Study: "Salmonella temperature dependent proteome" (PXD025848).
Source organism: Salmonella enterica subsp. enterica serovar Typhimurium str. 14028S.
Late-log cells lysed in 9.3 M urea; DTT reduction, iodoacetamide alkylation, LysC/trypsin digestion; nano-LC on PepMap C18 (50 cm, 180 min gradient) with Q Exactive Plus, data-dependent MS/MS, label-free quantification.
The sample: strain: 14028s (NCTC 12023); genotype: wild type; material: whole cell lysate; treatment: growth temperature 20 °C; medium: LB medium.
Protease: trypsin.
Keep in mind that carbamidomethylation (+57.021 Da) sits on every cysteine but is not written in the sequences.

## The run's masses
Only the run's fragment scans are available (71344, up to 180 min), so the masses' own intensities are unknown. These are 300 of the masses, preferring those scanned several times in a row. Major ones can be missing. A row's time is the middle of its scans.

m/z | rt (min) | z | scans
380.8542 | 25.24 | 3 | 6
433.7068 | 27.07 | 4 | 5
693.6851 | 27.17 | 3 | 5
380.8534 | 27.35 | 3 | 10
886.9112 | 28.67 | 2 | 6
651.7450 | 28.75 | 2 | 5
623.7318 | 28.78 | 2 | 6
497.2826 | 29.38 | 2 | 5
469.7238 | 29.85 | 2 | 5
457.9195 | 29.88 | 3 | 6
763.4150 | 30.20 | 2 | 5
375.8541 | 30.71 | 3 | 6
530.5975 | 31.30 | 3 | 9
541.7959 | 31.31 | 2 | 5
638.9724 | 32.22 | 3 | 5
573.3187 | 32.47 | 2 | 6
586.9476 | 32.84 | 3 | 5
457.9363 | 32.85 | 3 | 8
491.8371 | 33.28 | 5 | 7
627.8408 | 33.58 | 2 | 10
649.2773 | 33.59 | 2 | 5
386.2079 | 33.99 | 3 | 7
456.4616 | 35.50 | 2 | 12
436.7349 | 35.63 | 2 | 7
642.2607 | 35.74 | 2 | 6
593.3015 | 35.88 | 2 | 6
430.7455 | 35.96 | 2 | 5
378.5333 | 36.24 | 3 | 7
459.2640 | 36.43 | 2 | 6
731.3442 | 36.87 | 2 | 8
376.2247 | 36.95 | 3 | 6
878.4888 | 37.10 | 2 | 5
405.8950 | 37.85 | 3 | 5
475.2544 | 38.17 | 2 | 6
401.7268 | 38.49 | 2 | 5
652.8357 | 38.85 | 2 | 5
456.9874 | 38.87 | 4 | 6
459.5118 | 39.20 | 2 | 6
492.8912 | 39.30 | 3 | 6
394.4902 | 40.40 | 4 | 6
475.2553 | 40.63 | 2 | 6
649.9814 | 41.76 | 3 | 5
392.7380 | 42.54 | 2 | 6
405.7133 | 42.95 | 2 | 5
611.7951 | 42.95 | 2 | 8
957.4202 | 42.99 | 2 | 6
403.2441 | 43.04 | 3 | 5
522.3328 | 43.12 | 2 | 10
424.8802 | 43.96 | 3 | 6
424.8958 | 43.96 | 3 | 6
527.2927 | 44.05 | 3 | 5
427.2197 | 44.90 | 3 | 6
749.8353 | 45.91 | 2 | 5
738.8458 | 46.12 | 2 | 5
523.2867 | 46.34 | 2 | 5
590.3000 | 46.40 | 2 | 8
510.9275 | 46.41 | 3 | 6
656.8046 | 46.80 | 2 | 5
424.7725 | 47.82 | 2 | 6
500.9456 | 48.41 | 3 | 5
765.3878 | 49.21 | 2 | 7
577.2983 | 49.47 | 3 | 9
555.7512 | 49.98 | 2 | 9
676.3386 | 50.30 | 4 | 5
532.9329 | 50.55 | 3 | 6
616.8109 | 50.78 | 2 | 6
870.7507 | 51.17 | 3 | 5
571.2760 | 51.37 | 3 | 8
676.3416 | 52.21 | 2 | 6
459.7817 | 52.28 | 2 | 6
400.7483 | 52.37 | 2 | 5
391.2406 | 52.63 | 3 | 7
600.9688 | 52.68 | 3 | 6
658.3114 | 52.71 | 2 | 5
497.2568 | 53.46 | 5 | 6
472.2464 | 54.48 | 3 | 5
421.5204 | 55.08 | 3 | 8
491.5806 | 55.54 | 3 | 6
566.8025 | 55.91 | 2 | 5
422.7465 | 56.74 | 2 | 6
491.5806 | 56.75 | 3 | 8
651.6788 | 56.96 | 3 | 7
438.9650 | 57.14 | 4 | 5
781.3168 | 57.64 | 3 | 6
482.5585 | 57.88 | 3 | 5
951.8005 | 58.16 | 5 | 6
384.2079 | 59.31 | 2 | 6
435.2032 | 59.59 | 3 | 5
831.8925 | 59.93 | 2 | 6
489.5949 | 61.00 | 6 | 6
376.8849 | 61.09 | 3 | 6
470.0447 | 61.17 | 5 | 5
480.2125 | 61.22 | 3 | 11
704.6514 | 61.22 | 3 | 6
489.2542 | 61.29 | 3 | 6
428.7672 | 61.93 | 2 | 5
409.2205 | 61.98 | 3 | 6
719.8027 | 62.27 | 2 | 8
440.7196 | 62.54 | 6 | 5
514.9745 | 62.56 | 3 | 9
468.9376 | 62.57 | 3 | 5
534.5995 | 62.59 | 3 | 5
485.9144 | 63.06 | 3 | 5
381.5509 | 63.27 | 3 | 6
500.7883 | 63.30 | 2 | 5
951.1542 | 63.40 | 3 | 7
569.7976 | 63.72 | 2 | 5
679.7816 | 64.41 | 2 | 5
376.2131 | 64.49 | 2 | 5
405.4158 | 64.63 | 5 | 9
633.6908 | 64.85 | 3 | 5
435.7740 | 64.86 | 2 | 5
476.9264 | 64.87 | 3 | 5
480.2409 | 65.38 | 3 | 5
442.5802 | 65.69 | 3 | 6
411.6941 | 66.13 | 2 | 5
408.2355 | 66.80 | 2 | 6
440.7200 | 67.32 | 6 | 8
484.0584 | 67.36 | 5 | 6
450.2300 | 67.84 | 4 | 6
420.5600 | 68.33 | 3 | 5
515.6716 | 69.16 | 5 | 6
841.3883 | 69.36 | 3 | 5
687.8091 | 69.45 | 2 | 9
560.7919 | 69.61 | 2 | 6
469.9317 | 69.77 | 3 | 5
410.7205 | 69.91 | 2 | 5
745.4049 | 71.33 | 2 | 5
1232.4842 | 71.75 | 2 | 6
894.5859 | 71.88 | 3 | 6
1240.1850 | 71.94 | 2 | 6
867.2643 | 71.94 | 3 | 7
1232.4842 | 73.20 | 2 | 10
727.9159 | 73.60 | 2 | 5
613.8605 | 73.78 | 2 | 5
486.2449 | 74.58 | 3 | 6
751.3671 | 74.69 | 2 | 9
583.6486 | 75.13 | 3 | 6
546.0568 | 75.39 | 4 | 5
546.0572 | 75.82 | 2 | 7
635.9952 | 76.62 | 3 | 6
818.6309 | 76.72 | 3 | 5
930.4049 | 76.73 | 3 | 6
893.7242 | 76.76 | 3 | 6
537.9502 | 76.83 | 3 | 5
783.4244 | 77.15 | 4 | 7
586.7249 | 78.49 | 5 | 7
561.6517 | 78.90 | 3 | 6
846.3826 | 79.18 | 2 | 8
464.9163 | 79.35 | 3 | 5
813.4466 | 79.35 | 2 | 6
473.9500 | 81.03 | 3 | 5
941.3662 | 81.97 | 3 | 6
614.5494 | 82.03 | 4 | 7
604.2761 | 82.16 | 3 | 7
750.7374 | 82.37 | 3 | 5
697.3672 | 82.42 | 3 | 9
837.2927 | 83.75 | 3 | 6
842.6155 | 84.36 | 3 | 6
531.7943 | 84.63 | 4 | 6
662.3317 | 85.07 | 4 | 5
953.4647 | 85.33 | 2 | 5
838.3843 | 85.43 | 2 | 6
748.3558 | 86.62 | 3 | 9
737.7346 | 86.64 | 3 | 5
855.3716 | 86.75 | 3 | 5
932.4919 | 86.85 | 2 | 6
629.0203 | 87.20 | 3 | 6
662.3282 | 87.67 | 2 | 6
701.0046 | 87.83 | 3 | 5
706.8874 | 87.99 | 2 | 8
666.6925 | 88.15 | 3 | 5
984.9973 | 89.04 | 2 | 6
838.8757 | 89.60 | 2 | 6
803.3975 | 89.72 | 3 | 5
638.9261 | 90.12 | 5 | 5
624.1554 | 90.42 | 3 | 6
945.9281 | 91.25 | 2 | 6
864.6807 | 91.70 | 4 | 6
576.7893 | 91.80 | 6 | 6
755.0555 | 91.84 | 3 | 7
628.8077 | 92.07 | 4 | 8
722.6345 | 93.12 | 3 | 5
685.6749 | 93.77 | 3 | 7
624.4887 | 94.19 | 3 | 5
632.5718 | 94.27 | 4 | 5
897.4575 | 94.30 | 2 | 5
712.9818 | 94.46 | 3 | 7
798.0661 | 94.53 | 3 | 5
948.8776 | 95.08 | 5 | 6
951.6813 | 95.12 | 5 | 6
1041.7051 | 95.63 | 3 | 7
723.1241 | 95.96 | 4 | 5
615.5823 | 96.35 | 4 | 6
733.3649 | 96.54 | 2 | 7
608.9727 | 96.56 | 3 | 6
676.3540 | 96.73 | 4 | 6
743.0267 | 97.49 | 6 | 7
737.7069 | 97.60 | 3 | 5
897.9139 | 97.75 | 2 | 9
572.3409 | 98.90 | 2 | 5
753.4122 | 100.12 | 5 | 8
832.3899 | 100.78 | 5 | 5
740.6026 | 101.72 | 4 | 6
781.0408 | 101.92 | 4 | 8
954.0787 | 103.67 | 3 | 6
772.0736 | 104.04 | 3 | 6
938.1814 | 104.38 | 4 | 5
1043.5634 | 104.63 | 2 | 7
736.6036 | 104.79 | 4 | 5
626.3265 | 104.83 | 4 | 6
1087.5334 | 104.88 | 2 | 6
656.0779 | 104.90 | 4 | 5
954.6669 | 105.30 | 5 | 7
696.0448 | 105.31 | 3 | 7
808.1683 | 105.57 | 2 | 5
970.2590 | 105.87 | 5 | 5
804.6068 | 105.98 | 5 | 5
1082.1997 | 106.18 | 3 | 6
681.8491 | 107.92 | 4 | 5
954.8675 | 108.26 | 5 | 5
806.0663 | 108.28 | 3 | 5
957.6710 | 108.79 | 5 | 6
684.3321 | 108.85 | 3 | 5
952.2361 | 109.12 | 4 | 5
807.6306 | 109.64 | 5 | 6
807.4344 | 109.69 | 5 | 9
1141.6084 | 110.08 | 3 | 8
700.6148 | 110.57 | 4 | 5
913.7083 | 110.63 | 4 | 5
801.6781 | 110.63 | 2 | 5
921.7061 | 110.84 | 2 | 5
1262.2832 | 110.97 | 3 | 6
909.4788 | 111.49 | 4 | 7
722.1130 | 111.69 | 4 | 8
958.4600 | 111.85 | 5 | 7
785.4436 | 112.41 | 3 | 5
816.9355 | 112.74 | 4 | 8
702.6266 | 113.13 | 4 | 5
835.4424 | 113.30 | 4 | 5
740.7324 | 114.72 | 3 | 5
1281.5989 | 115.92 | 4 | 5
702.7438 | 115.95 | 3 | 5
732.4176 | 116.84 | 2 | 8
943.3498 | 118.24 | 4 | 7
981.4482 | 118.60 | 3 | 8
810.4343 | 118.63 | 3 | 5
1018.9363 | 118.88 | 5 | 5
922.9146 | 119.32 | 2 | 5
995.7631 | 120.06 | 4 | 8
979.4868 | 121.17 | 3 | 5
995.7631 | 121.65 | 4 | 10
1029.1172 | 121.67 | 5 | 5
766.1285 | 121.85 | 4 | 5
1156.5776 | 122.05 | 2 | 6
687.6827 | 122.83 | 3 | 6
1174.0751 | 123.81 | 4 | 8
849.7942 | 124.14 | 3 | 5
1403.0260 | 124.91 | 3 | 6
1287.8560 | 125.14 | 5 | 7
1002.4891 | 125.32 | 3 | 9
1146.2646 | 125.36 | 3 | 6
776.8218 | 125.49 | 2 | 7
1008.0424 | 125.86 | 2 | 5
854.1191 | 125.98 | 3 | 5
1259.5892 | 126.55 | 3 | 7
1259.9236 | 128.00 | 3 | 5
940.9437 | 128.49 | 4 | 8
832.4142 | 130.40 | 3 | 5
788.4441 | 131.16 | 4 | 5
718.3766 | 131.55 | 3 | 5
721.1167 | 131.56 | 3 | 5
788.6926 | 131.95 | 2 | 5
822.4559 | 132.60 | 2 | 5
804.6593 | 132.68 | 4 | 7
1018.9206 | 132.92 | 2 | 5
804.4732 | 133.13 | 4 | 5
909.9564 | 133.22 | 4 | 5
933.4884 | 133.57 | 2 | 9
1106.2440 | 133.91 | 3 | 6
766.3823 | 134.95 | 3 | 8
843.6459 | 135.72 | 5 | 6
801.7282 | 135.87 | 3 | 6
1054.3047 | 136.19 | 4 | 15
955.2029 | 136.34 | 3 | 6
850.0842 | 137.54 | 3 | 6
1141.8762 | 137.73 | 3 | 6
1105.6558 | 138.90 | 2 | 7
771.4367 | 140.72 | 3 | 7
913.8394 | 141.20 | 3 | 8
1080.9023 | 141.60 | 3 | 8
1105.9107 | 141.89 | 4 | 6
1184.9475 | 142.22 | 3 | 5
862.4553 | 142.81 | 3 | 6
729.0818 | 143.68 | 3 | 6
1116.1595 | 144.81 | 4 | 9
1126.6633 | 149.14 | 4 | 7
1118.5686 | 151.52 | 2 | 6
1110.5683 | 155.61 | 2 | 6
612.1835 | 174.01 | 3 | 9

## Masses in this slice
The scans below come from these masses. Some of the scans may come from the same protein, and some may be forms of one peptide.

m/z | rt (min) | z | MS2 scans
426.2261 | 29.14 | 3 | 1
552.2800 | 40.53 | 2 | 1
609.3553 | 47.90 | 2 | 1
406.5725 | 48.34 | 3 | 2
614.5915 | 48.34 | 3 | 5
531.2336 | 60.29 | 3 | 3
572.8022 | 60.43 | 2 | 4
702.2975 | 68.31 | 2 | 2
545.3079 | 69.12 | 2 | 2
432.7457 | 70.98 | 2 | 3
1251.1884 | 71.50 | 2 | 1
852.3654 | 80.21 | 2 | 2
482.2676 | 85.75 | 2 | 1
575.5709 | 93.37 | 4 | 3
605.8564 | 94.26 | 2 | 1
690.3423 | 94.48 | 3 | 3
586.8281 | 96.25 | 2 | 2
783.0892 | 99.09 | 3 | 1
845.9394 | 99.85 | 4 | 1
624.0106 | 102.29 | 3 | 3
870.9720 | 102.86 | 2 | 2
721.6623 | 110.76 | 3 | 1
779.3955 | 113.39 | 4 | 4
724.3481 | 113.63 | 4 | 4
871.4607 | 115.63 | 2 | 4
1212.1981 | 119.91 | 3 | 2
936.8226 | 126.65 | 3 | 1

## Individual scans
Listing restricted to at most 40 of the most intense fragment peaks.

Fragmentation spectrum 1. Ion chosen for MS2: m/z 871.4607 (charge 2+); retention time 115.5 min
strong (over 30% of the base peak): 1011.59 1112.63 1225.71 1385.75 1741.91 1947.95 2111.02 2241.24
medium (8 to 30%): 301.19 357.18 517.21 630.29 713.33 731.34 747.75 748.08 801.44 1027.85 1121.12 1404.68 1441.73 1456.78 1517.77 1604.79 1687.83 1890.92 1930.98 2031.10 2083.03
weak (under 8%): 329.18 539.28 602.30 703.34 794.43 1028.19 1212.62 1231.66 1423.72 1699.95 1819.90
Peptide candidates:
#1 N[Deamidated]GLACITPISALTQPGK - 0.90
Protein: Succinate dehydrogenase iron-sulfur subunit (sdhB, Q8ZQU2)
Fragment assignments: 301.19 -> y3 | 329.18 -> a4 | 357.18 -> b4 | 517.21 -> b5 | 630.29 -> b6 | 703.34 -> a7 | 713.33 -> b7-H2O | 731.34 -> b7 | 801.44 -> y8 | 1011.59 -> y10 | 1112.63 -> y11 | 1212.62 -> b12 | 1225.71 -> y12 | 1385.75 -> y13 | 1423.72 -> b14-H2O | 1441.73 -> b14 | 1456.78 -> y14 | 1741.91 -> precursor

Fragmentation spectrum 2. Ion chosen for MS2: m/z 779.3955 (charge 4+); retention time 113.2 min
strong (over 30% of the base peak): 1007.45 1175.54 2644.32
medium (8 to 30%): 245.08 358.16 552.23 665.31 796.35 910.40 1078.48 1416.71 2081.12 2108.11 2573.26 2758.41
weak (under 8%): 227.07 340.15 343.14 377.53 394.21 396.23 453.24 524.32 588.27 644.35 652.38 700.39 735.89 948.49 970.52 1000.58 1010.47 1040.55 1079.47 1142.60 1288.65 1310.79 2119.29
Peptide candidates:
#1 EDLLASGRGELFGAKGPQLPAPNMLMMDR - 0.90
Protein: 3-hydroxydecanoyl-[acyl-carrier-protein] dehydratase (fabA, P64105)
Fragment assignments: 227.07 -> b2-H2O | 245.08 -> b2 | 340.15 -> b3-H2O | 343.14 -> int. PNM | 358.16 -> b3 | 396.23 -> int. GPQL | 453.24 -> b4-H2O | 552.23 -> y4 | 588.27 -> y10++ | 665.31 -> y5 | 796.35 -> y6 | 910.40 -> y7 | 970.52 -> b19++ | 1007.45 -> y8 | 1078.48 -> y9 | 1175.54 -> y10 | 1288.65 -> b12 | 1416.71 -> b14 | 2108.11 -> b21 | 2573.26 -> y24 | 2644.32 -> y25

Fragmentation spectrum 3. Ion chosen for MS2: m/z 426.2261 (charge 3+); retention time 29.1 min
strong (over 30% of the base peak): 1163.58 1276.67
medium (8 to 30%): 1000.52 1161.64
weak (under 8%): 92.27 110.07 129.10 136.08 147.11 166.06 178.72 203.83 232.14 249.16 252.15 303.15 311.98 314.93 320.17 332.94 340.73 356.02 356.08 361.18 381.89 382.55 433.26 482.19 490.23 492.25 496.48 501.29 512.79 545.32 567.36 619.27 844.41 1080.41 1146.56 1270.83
Peptide candidates:
#1 LYRPKEEERG - 0.99
Protein: Uncharacterized protein YibT (yibT, Q8ZL66)
Fragment assignments: 136.08 -> imm. Y | 232.14 -> y2 | 249.16 -> a2 | 320.17 -> int. YR | 361.18 -> y3 | 433.26 -> b3 | 490.23 -> y4 | 492.25 -> y8-NH3++ | 619.27 -> y5 | 844.41 -> y7 | 1000.52 -> y8 | 1146.56 -> y9-NH3 | 1163.58 -> y9 | 1276.67 -> precursor

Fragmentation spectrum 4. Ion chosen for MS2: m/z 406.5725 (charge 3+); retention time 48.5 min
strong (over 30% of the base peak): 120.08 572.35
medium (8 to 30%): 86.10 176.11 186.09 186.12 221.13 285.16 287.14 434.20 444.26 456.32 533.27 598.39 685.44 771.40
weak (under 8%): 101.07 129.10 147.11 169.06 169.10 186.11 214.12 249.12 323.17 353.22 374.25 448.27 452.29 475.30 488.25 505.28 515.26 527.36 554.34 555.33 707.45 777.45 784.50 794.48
Peptide candidates:
#1 FTGQVLPTARK - 0.99
Protein: 3-hydroxydecanoyl-[acyl-carrier-protein] dehydratase (fabA, P64105)
Fragment assignments: 86.10 -> imm. L/I | 101.07 -> imm. Q | 120.08 -> imm. F | 129.10 -> y1-H2O | 147.11 -> y1 | 186.09 -> int. GQ | 221.13 -> a2 | 249.12 -> b2 | 285.16 -> int. GQV | 287.14 -> int. TGQ | 374.25 -> y3 | 434.20 -> b4 | 448.27 -> y8-NH3++ | 475.30 -> y4 | 505.28 -> a5 | 515.26 -> b5-H2O | 533.27 -> b5 | 554.34 -> y5-H2O | 555.33 -> y5-NH3 | 572.35 -> y5 | 685.44 -> y6 | 784.50 -> y7

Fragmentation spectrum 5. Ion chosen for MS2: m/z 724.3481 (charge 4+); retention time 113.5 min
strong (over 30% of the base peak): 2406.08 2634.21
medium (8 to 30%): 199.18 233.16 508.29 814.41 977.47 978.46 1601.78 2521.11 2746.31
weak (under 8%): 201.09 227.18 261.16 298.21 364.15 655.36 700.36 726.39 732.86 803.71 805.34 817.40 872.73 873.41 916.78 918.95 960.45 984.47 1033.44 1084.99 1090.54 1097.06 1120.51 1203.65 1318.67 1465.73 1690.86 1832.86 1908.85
Peptide candidates:
#1 FLIDSRDTETDSRLEGMSDAFSVFR - 0.90
Protein: Succinate dehydrogenase iron-sulfur subunit (sdhB, Q8ZQU2)
Fragment assignments: 233.16 -> a2 | 261.16 -> b2 | 508.29 -> y4 | 655.36 -> y5 | 726.39 -> y6 | 1084.99 -> b19++ | 1120.51 -> b20++ | 1601.78 -> y14 | 2406.08 -> y21 | 2521.11 -> y22 | 2634.21 -> y23
Probably co-isolated: LLAEAGFTADKPLTFDLLYNTSDLHK/4 at m/z 724.13, with 227.18 -> b2 | 298.21 -> b3 | 700.36 -> y6 | 814.41 -> y7 | 977.47 -> y8 | 1318.67 -> y11 | 1465.73 -> y12 | 1690.86 -> b16

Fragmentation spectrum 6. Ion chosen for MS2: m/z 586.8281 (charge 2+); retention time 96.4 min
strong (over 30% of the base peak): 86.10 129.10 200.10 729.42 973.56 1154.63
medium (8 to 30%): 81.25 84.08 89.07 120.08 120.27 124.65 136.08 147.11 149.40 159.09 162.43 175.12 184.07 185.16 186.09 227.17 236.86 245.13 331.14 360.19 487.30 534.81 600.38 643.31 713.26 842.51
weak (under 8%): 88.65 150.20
Peptide candidates:
#1 AQMLELLQAR - 0.99
Protein: Quinone-dependent D-lactate dehydrogenase (dld, A0A0F6B3M5)
Fragment assignments: 86.10 -> imm. L/I | 175.12 -> y1 | 200.10 -> b2 | 227.17 -> int. LL | 245.13 -> int. ML | 331.14 -> b3 | 487.30 -> y4 | 600.38 -> y5 | 729.42 -> y6 | 842.51 -> y7 | 973.56 -> y8

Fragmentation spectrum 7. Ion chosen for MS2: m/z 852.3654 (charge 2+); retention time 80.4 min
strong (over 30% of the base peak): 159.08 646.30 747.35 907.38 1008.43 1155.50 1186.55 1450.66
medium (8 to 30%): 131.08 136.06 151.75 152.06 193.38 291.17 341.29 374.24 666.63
Peptide candidates:
#1 SAEGGFFTCTPEEGSK - 0.90
Protein: Quinone-dependent D-lactate dehydrogenase (dld, A0A0F6B3M5)
Fragment assignments: 131.08 -> a2 | 159.08 -> b2 | 291.17 -> y3 | 646.30 -> y6 | 747.35 -> y7 | 907.38 -> y8 | 1008.43 -> y9 | 1155.50 -> y10

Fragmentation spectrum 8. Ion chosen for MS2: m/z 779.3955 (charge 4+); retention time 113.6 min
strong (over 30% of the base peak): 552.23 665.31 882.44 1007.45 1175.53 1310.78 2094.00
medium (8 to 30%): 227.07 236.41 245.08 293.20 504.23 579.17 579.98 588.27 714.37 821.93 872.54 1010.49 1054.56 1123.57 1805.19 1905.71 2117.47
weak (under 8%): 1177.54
Same precursor as scan 2 and at about the same time. Shared peaks include that scan's b2, y4, y5, y8, y10 and y10++.
Peptide candidates:
#1 EDLLASGRGELFGAKGPQLPAPNMLMMDR - 0.60
Protein: 3-hydroxydecanoyl-[acyl-carrier-protein] dehydratase (fabA, P64105), if the peptide is right
Fragment assignments: 227.07 -> b2-H2O | 245.08 -> b2 | 504.23 -> y8++ | 552.23 -> y4 | 588.27 -> y10++ | 665.31 -> y5 | 882.44 -> b9-NH3 | 1007.45 -> y8 | 1010.49 -> b10-H2O | 1054.56 -> b21++ | 1123.57 -> b11-H2O | 1175.53 -> y10

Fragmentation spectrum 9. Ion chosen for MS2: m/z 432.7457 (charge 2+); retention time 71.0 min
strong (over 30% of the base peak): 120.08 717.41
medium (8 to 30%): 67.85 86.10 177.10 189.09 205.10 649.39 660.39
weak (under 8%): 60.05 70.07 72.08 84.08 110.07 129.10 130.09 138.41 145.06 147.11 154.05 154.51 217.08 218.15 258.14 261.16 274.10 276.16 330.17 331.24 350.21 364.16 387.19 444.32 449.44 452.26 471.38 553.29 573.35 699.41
Peptide candidates:
#1 FGSELLAK - 0.99
Protein: Small ribosomal subunit protein uS7 (rpsG, P0A2B3)
Fragment assignments: 60.05 -> imm. S | 84.08 -> imm. K-NH3 | 86.10 -> imm. L/I | 120.08 -> imm. F | 129.10 -> y1-H2O | 130.09 -> y1-NH3 | 145.06 -> int. GS | 147.11 -> y1 | 177.10 -> a2 | 189.09 -> int. SE-CO | 205.10 -> b2 | 217.08 -> int. SE | 218.15 -> y2 | 274.10 -> int. GSE | 330.17 -> int. SEL | 331.24 -> y3 | 350.21 -> y7-H2O++ | 387.19 -> int. GSEL | 444.32 -> y4 | 573.35 -> y5 | 660.39 -> y6 | 699.41 -> y7-H2O | 717.41 -> y7

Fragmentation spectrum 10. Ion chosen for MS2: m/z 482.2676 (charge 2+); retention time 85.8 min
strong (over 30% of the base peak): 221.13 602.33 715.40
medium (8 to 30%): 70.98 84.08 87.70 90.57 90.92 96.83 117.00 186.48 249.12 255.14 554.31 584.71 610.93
Peptide candidates:
#1 TFLNELAR - 0.90
Protein: Quinone-dependent D-lactate dehydrogenase (dld, A0A0F6B3M5)
Fragment assignments: 221.13 -> a2 | 249.12 -> b2 | 602.33 -> y5 | 715.40 -> y6

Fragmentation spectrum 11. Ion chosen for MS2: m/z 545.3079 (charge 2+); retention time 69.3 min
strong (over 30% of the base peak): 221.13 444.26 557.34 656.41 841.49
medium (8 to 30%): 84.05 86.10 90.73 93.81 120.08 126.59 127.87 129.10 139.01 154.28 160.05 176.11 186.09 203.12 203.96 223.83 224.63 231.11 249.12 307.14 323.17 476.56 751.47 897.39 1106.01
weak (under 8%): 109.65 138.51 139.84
Relative to scan 4, this peptide measures about 128.09 Da lighter. Recurring here: that scan's b2. Shifted by that mass: scan 4's y5 to 444.26 (y4 here), y6 to 557.34 (y5 here), y7 to 656.41 (y6 here).
Peptide candidates:
#1 FTGQVLPTAR - 0.90
Protein: 3-hydroxydecanoyl-[acyl-carrier-protein] dehydratase (fabA, P64105)
Fragment assignments: 84.05 -> imm. Q-NH3 | 86.10 -> imm. L/I | 120.08 -> imm. F | 186.09 -> int. GQ | 221.13 -> a2 | 231.11 -> b2-H2O | 249.12 -> b2 | 444.26 -> y4 | 557.34 -> y5 | 656.41 -> y6 | 841.49 -> y8

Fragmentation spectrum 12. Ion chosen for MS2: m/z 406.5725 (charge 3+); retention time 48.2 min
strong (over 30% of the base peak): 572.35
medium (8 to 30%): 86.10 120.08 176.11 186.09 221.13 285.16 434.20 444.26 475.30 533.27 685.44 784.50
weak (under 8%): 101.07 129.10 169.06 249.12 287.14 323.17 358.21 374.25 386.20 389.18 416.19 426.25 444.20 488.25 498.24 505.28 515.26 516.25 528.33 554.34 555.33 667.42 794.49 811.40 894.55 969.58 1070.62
Same precursor as scan 4 and at about the same time. The peaks in common include that scan's b2, b4, b5, y3, y4, y5, y6 and y7.
Peptide candidates:
#1 FTGQVLPTARK - 0.99
Protein: 3-hydroxydecanoyl-[acyl-carrier-protein] dehydratase (fabA, P64105)
Fragment assignments: 86.10 -> imm. L/I | 101.07 -> imm. Q | 120.08 -> imm. F | 129.10 -> y1-H2O | 186.09 -> int. GQ | 221.13 -> a2 | 249.12 -> b2 | 285.16 -> int. GQV | 287.14 -> int. TGQ | 374.25 -> y3 | 386.20 -> int. TGQV | 416.19 -> b4-H2O | 426.25 -> int. PTAR | 434.20 -> b4 | 475.30 -> y4 | 505.28 -> a5 | 515.26 -> b5-H2O | 533.27 -> b5 | 554.34 -> y5-H2O | 572.35 -> y5 | 667.42 -> y6-H2O | 685.44 -> y6 | 784.50 -> y7 | 894.55 -> y8-H2O | 969.58 -> y9 | 1070.62 -> y10

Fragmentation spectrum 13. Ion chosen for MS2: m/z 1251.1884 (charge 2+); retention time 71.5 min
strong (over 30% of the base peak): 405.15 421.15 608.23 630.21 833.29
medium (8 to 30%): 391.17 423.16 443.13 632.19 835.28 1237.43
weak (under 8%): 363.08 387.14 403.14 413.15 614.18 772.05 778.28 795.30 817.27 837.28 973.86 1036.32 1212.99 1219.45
Peptide candidates: no peptide assigned

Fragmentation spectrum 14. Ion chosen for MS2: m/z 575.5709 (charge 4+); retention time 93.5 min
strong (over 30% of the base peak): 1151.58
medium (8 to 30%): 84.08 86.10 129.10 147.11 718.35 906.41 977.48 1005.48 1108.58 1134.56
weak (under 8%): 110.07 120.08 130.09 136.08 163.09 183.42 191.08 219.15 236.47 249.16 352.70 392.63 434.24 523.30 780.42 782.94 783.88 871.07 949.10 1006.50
Peptide candidates: unidentified

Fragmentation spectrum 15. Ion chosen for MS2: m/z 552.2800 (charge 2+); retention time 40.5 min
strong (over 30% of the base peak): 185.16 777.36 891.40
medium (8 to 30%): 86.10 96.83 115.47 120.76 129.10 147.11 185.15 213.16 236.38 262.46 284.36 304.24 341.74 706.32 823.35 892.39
Peptide candidates:
#1 VLNACVNADK - 0.90
Protein: Quinone-dependent D-lactate dehydrogenase (dld, A0A0F6B3M5)
Fragment assignments: 86.10 -> imm. L/I | 129.10 -> y1-H2O | 147.11 -> y1 | 185.16 -> a2 | 213.16 -> b2 | 706.32 -> y6 | 777.36 -> y7 | 891.40 -> y8

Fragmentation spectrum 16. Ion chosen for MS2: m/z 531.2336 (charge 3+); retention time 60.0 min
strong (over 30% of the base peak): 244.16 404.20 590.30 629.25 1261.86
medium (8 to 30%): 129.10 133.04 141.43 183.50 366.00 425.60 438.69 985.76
Peptide candidates:
#1 CHSIMNCVSVCPK - 0.90
Protein: Succinate dehydrogenase iron-sulfur subunit (sdhB, Q8ZQU2)
Fragment assignments: 129.10 -> y1-H2O | 133.04 -> a1 | 244.16 -> y2 | 404.20 -> y3 | 590.30 -> y5 | 629.25 -> b5

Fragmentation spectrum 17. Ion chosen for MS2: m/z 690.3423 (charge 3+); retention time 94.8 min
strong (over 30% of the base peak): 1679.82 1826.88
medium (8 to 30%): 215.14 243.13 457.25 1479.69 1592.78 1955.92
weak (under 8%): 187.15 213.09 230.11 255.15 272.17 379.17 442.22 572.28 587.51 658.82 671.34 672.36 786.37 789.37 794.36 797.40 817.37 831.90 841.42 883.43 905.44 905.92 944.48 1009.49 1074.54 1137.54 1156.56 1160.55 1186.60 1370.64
Peptide candidates:
#1 LEFSIYRYNPDVDNAPR - 0.99
Protein: Succinate dehydrogenase iron-sulfur subunit (sdhB, Q8ZQU2)
Fragment assignments: 213.09 -> int. PD | 215.14 -> a2 | 243.13 -> b2 | 255.15 -> y2-NH3 | 272.17 -> y2 | 442.22 -> y8++ | 457.25 -> y4 | 572.28 -> y5 | 658.82 -> y11++ | 671.34 -> y6 | 786.37 -> y7 | 831.90 -> y14-NH3++ | 883.43 -> y8 | 1186.60 -> b9 | 1479.69 -> y12 | 1592.78 -> y13 | 1679.82 -> y14 | 1826.88 -> y15 | 1955.92 -> y16

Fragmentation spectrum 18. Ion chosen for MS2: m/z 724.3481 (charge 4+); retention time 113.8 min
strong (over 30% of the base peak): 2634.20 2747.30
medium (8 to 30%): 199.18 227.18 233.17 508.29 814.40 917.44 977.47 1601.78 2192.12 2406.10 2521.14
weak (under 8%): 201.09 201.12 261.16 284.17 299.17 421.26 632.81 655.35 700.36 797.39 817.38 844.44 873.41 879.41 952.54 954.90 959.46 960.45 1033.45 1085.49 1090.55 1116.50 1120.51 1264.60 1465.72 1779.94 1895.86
The same precursor as scan 5 and at about the same time. Recurring here: scan 5's b2, b20++, y4, y5, y14, y21, y22 and y23.
Peptide candidates:
#1 FLIDSRDTETDSRLEGMSDAFSVFR - 0.90
Protein: Succinate dehydrogenase iron-sulfur subunit (sdhB, Q8ZQU2)
Fragment assignments: 233.17 -> a2 | 261.16 -> b2 | 421.26 -> y3 | 508.29 -> y4 | 655.35 -> y5 | 1116.50 -> y10 | 1120.51 -> b20++ | 1601.78 -> y14 | 2406.10 -> y21 | 2521.14 -> y22 | 2634.20 -> y23 | 2747.30 -> y24
Probably co-isolated: LLAEAGFTADKPLTFDLLYNTSDLHK/4 at m/z 724.13, with 227.18 -> b2 | 284.17 -> y2 | 700.36 -> y6 | 814.40 -> y7 | 977.47 -> y8 | 1090.55 -> y9 | 1465.72 -> y12 | 2192.12 -> y19

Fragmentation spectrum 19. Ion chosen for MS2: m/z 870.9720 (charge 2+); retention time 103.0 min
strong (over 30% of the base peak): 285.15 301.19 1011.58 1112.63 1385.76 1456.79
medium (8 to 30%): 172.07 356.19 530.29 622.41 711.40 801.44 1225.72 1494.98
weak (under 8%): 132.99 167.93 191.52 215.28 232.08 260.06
Compared with scan 1, this peptide measures about 0.98 Da lighter. Shared peaks include that scan's y3, y8, y10, y11, y12, y13 and y14. Moved by the same mass: that scan's b4 to 356.19.
Peptide candidates:
#1 NGLACITPISALTQPGK - 0.99
Protein: Succinate dehydrogenase iron-sulfur subunit (sdhB, Q8ZQU2)
Fragment assignments: 172.07 -> b2 | 285.15 -> b3 | 301.19 -> y3 | 356.19 -> b4 | 530.29 -> y5 | 801.44 -> y8 | 1011.58 -> y10 | 1112.63 -> y11 | 1225.72 -> y12 | 1385.76 -> y13 | 1456.79 -> y14

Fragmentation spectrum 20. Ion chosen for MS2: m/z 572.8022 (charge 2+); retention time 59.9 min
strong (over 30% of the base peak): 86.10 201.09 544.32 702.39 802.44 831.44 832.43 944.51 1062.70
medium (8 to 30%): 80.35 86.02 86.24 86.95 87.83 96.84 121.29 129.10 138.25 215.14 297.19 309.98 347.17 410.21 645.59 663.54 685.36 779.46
Peptide candidates:
#1 AELESAALNAR - 0.90
Protein: Phenylalanine--tRNA ligase alpha subunit (pheS, P67038)
Fragment assignments: 86.10 -> imm. L/I | 201.09 -> b2 | 544.32 -> y5 | 685.36 -> y7-NH3 | 702.39 -> y7 | 831.44 -> y8 | 944.51 -> y9

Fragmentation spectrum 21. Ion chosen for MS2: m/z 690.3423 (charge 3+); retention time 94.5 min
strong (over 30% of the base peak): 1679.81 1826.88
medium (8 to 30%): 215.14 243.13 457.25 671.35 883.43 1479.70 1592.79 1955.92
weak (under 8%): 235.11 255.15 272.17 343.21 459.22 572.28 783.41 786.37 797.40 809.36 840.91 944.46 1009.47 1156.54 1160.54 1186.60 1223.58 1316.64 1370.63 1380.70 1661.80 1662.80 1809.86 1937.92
Same precursor as scan 17 and at about the same time. The peaks in common include that scan's y6, y7, y8, y12, y13, y14, y15 and y16.
Peptide candidates:
#1 LEFSIYRYNPDVDNAPR - 0.99
Protein: Succinate dehydrogenase iron-sulfur subunit (sdhB, Q8ZQU2)
Fragment assignments: 215.14 -> a2 | 235.11 -> int. FS | 243.13 -> b2 | 255.15 -> y2-NH3 | 272.17 -> y2 | 343.21 -> y3 | 457.25 -> y4 | 459.22 -> b4-H2O | 572.28 -> y5 | 671.35 -> y6 | 786.37 -> y7 | 883.43 -> y8 | 1160.54 -> y10 | 1316.64 -> y11 | 1479.70 -> y12 | 1592.79 -> y13 | 1661.80 -> y14-H2O | 1662.80 -> y14-NH3 | 1679.81 -> y14 | 1809.86 -> y15-NH3 | 1826.88 -> y15 | 1937.92 -> y16-H2O | 1955.92 -> y16

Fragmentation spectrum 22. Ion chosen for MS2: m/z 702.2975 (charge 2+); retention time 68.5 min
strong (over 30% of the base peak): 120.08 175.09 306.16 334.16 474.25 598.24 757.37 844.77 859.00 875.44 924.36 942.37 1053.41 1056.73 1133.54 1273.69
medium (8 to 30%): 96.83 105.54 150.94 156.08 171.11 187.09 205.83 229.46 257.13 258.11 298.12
Peptide candidates:
#1 FWQENTPDETH - 0.99
Protein: Quinone-dependent D-lactate dehydrogenase (dld, A0A0F6B3M5)
Fragment assignments: 120.08 -> imm. F | 156.08 -> y1 | 257.13 -> y2 | 258.11 -> int. QE | 306.16 -> a2 | 334.16 -> b2 | 598.24 -> y5 | 924.36 -> y8-H2O | 942.37 -> y8 | 1053.41 -> y9-NH3

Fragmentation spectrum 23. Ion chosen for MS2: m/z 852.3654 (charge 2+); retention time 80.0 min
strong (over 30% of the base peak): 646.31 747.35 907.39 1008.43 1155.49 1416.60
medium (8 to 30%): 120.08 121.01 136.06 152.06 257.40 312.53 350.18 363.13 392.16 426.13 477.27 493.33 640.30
Same precursor as scan 7 and at about the same time. Shared peaks include that scan's y6, y7, y8 and y9.
Peptide candidates:
#1 SAEGGFFTCTPEEGSK - 0.90
Protein: Quinone-dependent D-lactate dehydrogenase (dld, A0A0F6B3M5)
Fragment assignments: 120.08 -> imm. F | 363.13 -> int. TCT | 646.31 -> y6 | 747.35 -> y7 | 907.39 -> y8 | 1008.43 -> y9 | 1155.49 -> b11 | 1416.60 -> y13

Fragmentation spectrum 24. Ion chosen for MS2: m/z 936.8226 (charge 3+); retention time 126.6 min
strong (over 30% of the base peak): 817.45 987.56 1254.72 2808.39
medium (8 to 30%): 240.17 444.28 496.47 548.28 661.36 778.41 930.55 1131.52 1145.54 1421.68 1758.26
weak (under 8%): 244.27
Peptide candidates:
#1 VYPIAQCNNAYIFPGIGLGVIASGASR - 0.90
Protein: NAD-dependent malic enzyme (maeA, Q8ZPE8)
Fragment assignments: 548.28 -> y6 | 661.36 -> y7 | 817.45 -> y9 | 987.56 -> y11 | 1131.52 -> b10 | 1254.72 -> y14

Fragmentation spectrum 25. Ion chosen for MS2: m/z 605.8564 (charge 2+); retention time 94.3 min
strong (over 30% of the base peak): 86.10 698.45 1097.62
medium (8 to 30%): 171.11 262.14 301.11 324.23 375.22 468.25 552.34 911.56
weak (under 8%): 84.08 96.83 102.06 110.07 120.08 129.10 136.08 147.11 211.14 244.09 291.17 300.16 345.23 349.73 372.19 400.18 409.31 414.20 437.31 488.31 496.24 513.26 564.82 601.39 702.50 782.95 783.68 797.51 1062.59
Peptide candidates:
#1 IGENVPLLIDK - 0.99
Protein: Uncharacterized protein YibT (yibT, Q8ZL66)
Fragment assignments: 84.08 -> imm. K-NH3 | 86.10 -> imm. L/I | 102.06 -> imm. E | 129.10 -> y1-H2O | 147.11 -> y1 | 171.11 -> b2 | 211.14 -> int. PL | 244.09 -> int. EN | 262.14 -> y2 | 300.16 -> b3 | 301.11 -> int. GEN | 324.23 -> int. PLL | 349.73 -> y6++ | 375.22 -> y3 | 400.18 -> int. GENV | 414.20 -> b4 | 437.31 -> int. PLLI | 488.31 -> y4 | 496.24 -> b5-NH3 | 513.26 -> b5 | 552.34 -> int. PLLID | 601.39 -> y5 | 698.45 -> y6 | 797.51 -> y7 | 911.56 -> y8 | 1097.62 -> y10

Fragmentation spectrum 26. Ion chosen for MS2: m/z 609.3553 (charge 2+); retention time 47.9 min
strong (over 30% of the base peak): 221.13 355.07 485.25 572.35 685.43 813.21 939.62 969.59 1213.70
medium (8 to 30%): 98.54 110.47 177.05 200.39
The same neutral mass as scan 12, in a different charge state and at about the same time. Recurring here: scan 12's y5, y6 and y9.
Peptide candidates:
#1 FTGQVLPTARK - 0.90
Protein: 3-hydroxydecanoyl-[acyl-carrier-protein] dehydratase (fabA, P64105)
Fragment assignments: 221.13 -> a2 | 572.35 -> y5 | 685.43 -> y6 | 969.59 -> y9

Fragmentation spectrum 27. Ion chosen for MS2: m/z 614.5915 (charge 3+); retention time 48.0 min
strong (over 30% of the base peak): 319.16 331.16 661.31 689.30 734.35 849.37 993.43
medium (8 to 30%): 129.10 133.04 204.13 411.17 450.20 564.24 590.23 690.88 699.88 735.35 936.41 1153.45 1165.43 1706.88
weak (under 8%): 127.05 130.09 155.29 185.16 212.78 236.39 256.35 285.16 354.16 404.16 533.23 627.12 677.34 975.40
Peptide candidates:
#1 SCREGVCGSDGLNMN[Deamidated]GK - 0.99
Protein: Succinate dehydrogenase iron-sulfur subunit (sdhB, Q8ZQU2)
Fragment assignments: 129.10 -> y1-H2O | 130.09 -> y1-NH3 | 133.04 -> imm. C(cam) | 204.13 -> y2 | 285.16 -> int. GLN | 319.16 -> y3 | 404.16 -> int. VCGS | 450.20 -> y4 | 564.24 -> y5 | 590.23 -> b5 | 661.31 -> a6 | 677.34 -> y6 | 689.30 -> b6 | 734.35 -> y7 | 849.37 -> y8 | 936.41 -> y9 | 993.43 -> y10 | 1153.45 -> y11 | 1165.43 -> b11

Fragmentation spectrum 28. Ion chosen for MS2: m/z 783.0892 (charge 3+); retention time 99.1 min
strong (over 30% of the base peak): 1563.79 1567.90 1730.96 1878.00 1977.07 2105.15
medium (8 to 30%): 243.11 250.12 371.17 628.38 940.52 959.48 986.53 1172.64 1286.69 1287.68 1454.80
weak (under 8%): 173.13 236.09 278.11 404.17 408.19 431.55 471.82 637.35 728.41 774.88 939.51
Peptide candidates:
#1 NQQVFYIGTNQPAVLTEIRR - 0.90
Protein: Quinone-dependent D-lactate dehydrogenase (dld, A0A0F6B3M5)
Fragment assignments: 243.11 -> b2 | 371.17 -> b3 | 939.51 -> y16++ | 1454.80 -> y13 | 1567.90 -> y14 | 1730.96 -> y15 | 1878.00 -> y16 | 1977.07 -> y17 | 2105.15 -> y18

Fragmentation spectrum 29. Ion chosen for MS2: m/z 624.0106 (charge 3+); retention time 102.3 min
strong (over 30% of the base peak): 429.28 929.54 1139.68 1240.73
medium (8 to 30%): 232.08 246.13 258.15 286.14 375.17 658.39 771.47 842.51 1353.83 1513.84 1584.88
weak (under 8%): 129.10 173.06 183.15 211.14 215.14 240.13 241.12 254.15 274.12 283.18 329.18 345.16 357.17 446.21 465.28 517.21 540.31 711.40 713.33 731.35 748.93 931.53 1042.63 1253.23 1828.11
Relative to scan 1, this peptide measures about 128.10 Da heavier. Recurring here: that scan's b4, b5 and b7. Shifted by that mass: that scan's y3 to 429.28 (y4 here), y8 to 929.54 (y9 here), y10 to 1139.68 (y11 here), y11 to 1240.73 (y12 here), y12 to 1353.83 (y13 here).
Peptide candidates:
#1 N[Deamidated]GLACITPISALTQPGKK - 0.95
Protein: Succinate dehydrogenase iron-sulfur subunit (sdhB, Q8ZQU2)
Fragment assignments: 129.10 -> y1-H2O | 173.06 -> b2 | 183.15 -> int. PI-CO | 211.14 -> int. PI | 215.14 -> int. IT | 232.08 -> int. AC | 246.13 -> int. CI-CO | 258.15 -> a3 | 274.12 -> int. CI | 283.18 -> int. PGK | 286.14 -> b3 | 329.18 -> a4 | 345.16 -> int. LAC | 357.17 -> b4 | 375.17 -> int. CIT | 429.28 -> y4 | 446.21 -> int. ACIT | 465.28 -> y9++ | 517.21 -> b5 | 540.31 -> y5-NH3 | 658.39 -> y6 | 713.33 -> b7-H2O | 731.35 -> b7 | 771.47 -> y7 | 842.51 -> y8 | 929.54 -> y9 | 1042.63 -> y10 | 1139.68 -> y11 | 1240.73 -> y12 | 1353.83 -> y13 | 1513.84 -> y14 | 1584.88 -> y15

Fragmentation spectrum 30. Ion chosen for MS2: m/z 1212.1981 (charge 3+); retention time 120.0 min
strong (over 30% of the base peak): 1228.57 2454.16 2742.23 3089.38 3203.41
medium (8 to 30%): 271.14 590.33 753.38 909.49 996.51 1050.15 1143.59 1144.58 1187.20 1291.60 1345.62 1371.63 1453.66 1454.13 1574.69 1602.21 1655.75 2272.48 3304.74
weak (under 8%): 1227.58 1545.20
Peptide candidates: no reliable match

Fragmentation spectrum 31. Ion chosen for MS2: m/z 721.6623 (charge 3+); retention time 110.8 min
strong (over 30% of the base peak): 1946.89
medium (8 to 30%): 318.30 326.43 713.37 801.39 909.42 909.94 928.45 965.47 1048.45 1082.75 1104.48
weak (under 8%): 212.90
Peptide candidates:
#1 DTETDSRLEGMSDAFSVFR - 0.90
Protein: Succinate dehydrogenase iron-sulfur subunit (sdhB, Q8ZQU2)
Fragment assignments: 801.39 -> y14++ | 909.42 -> y16++ | 928.45 -> y8 | 1104.48 -> b10 | 1946.89 -> y17

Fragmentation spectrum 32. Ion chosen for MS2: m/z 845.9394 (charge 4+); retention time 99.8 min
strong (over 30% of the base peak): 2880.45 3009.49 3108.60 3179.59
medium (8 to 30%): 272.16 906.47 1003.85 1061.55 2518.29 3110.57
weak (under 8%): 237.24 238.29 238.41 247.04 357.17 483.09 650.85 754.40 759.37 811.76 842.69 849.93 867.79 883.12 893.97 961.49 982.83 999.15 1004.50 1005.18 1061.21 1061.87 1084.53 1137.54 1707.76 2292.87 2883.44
Peptide candidates: not identified

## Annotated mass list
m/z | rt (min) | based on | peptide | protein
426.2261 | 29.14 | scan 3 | LYRPKEEERG | yibT
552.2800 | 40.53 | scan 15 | VLNACVNADK | dld
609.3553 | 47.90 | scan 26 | FTGQVLPTARK | fabA
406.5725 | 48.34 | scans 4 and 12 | FTGQVLPTARK | fabA
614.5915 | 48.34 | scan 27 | SCREGVCGSDGLNMN[Deamidated]GK | sdhB
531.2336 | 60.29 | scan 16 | CHSIMNCVSVCPK | sdhB
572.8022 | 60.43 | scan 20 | AELESAALNAR | pheS
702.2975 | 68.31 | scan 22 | FWQENTPDETH | dld
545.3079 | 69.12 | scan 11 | FTGQVLPTAR | fabA
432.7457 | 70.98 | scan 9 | FGSELLAK | rpsG
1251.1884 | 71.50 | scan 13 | unlabelled | -
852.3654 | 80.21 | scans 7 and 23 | SAEGGFFTCTPEEGSK | dld
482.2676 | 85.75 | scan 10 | TFLNELAR | dld
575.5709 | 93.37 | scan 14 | unlabelled | -
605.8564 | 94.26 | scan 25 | IGENVPLLIDK | yibT
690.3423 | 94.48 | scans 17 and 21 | LEFSIYRYNPDVDNAPR | sdhB
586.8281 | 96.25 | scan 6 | AQMLELLQAR | dld
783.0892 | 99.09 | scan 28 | NQQVFYIGTNQPAVLTEIRR | dld
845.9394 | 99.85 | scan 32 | unlabelled | -
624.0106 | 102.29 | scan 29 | N[Deamidated]GLACITPISALTQPGKK | sdhB
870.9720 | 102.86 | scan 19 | NGLACITPISALTQPGK | sdhB
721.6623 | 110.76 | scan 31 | DTETDSRLEGMSDAFSVFR | sdhB
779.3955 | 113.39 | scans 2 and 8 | EDLLASGRGELFGAKGPQLPAPNMLMMDR | fabA
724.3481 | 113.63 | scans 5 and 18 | FLIDSRDTETDSRLEGMSDAFSVFR | sdhB
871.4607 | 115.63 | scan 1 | N[Deamidated]GLACITPISALTQPGK | sdhB
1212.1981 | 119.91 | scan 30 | unlabelled | -
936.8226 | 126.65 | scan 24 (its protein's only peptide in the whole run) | VYPIAQCNNAYIFPGIGLGVIASGASR | maeA (rests on one peptide)

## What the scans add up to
- Scans 1, 5, 16, 17, 18, 19, 21, 27, 29 and 31: 7 peptides of Succinate dehydrogenase iron-sulfur subunit (sdhB, Q8ZQU2). These scans cover residues 3-19, 54-88 and 181-218 of its 238 residues.
- Scans 2, 4, 11, 12 and 26: 3 peptides of 3-hydroxydecanoyl-[acyl-carrier-protein] dehydratase (fabA, P64105). These scans cover residues 11-39 and 114-124 of its 172 residues. Scan 8 may belong here too.
- Scans 3 and 25: 2 peptides of Uncharacterized protein YibT (yibT, Q8ZL66). These scans cover residues 4-14 and 60-69 of its 69 residues.
- Scans 6, 7, 10, 15, 22, 23 and 28: 6 peptides of Quinone-dependent D-lactate dehydrogenase (dld, A0A0F6B3M5). These scans cover residues 11-18, 61-70, 275-294, 414-429, 512-521 and 566-576 of its 576 residues.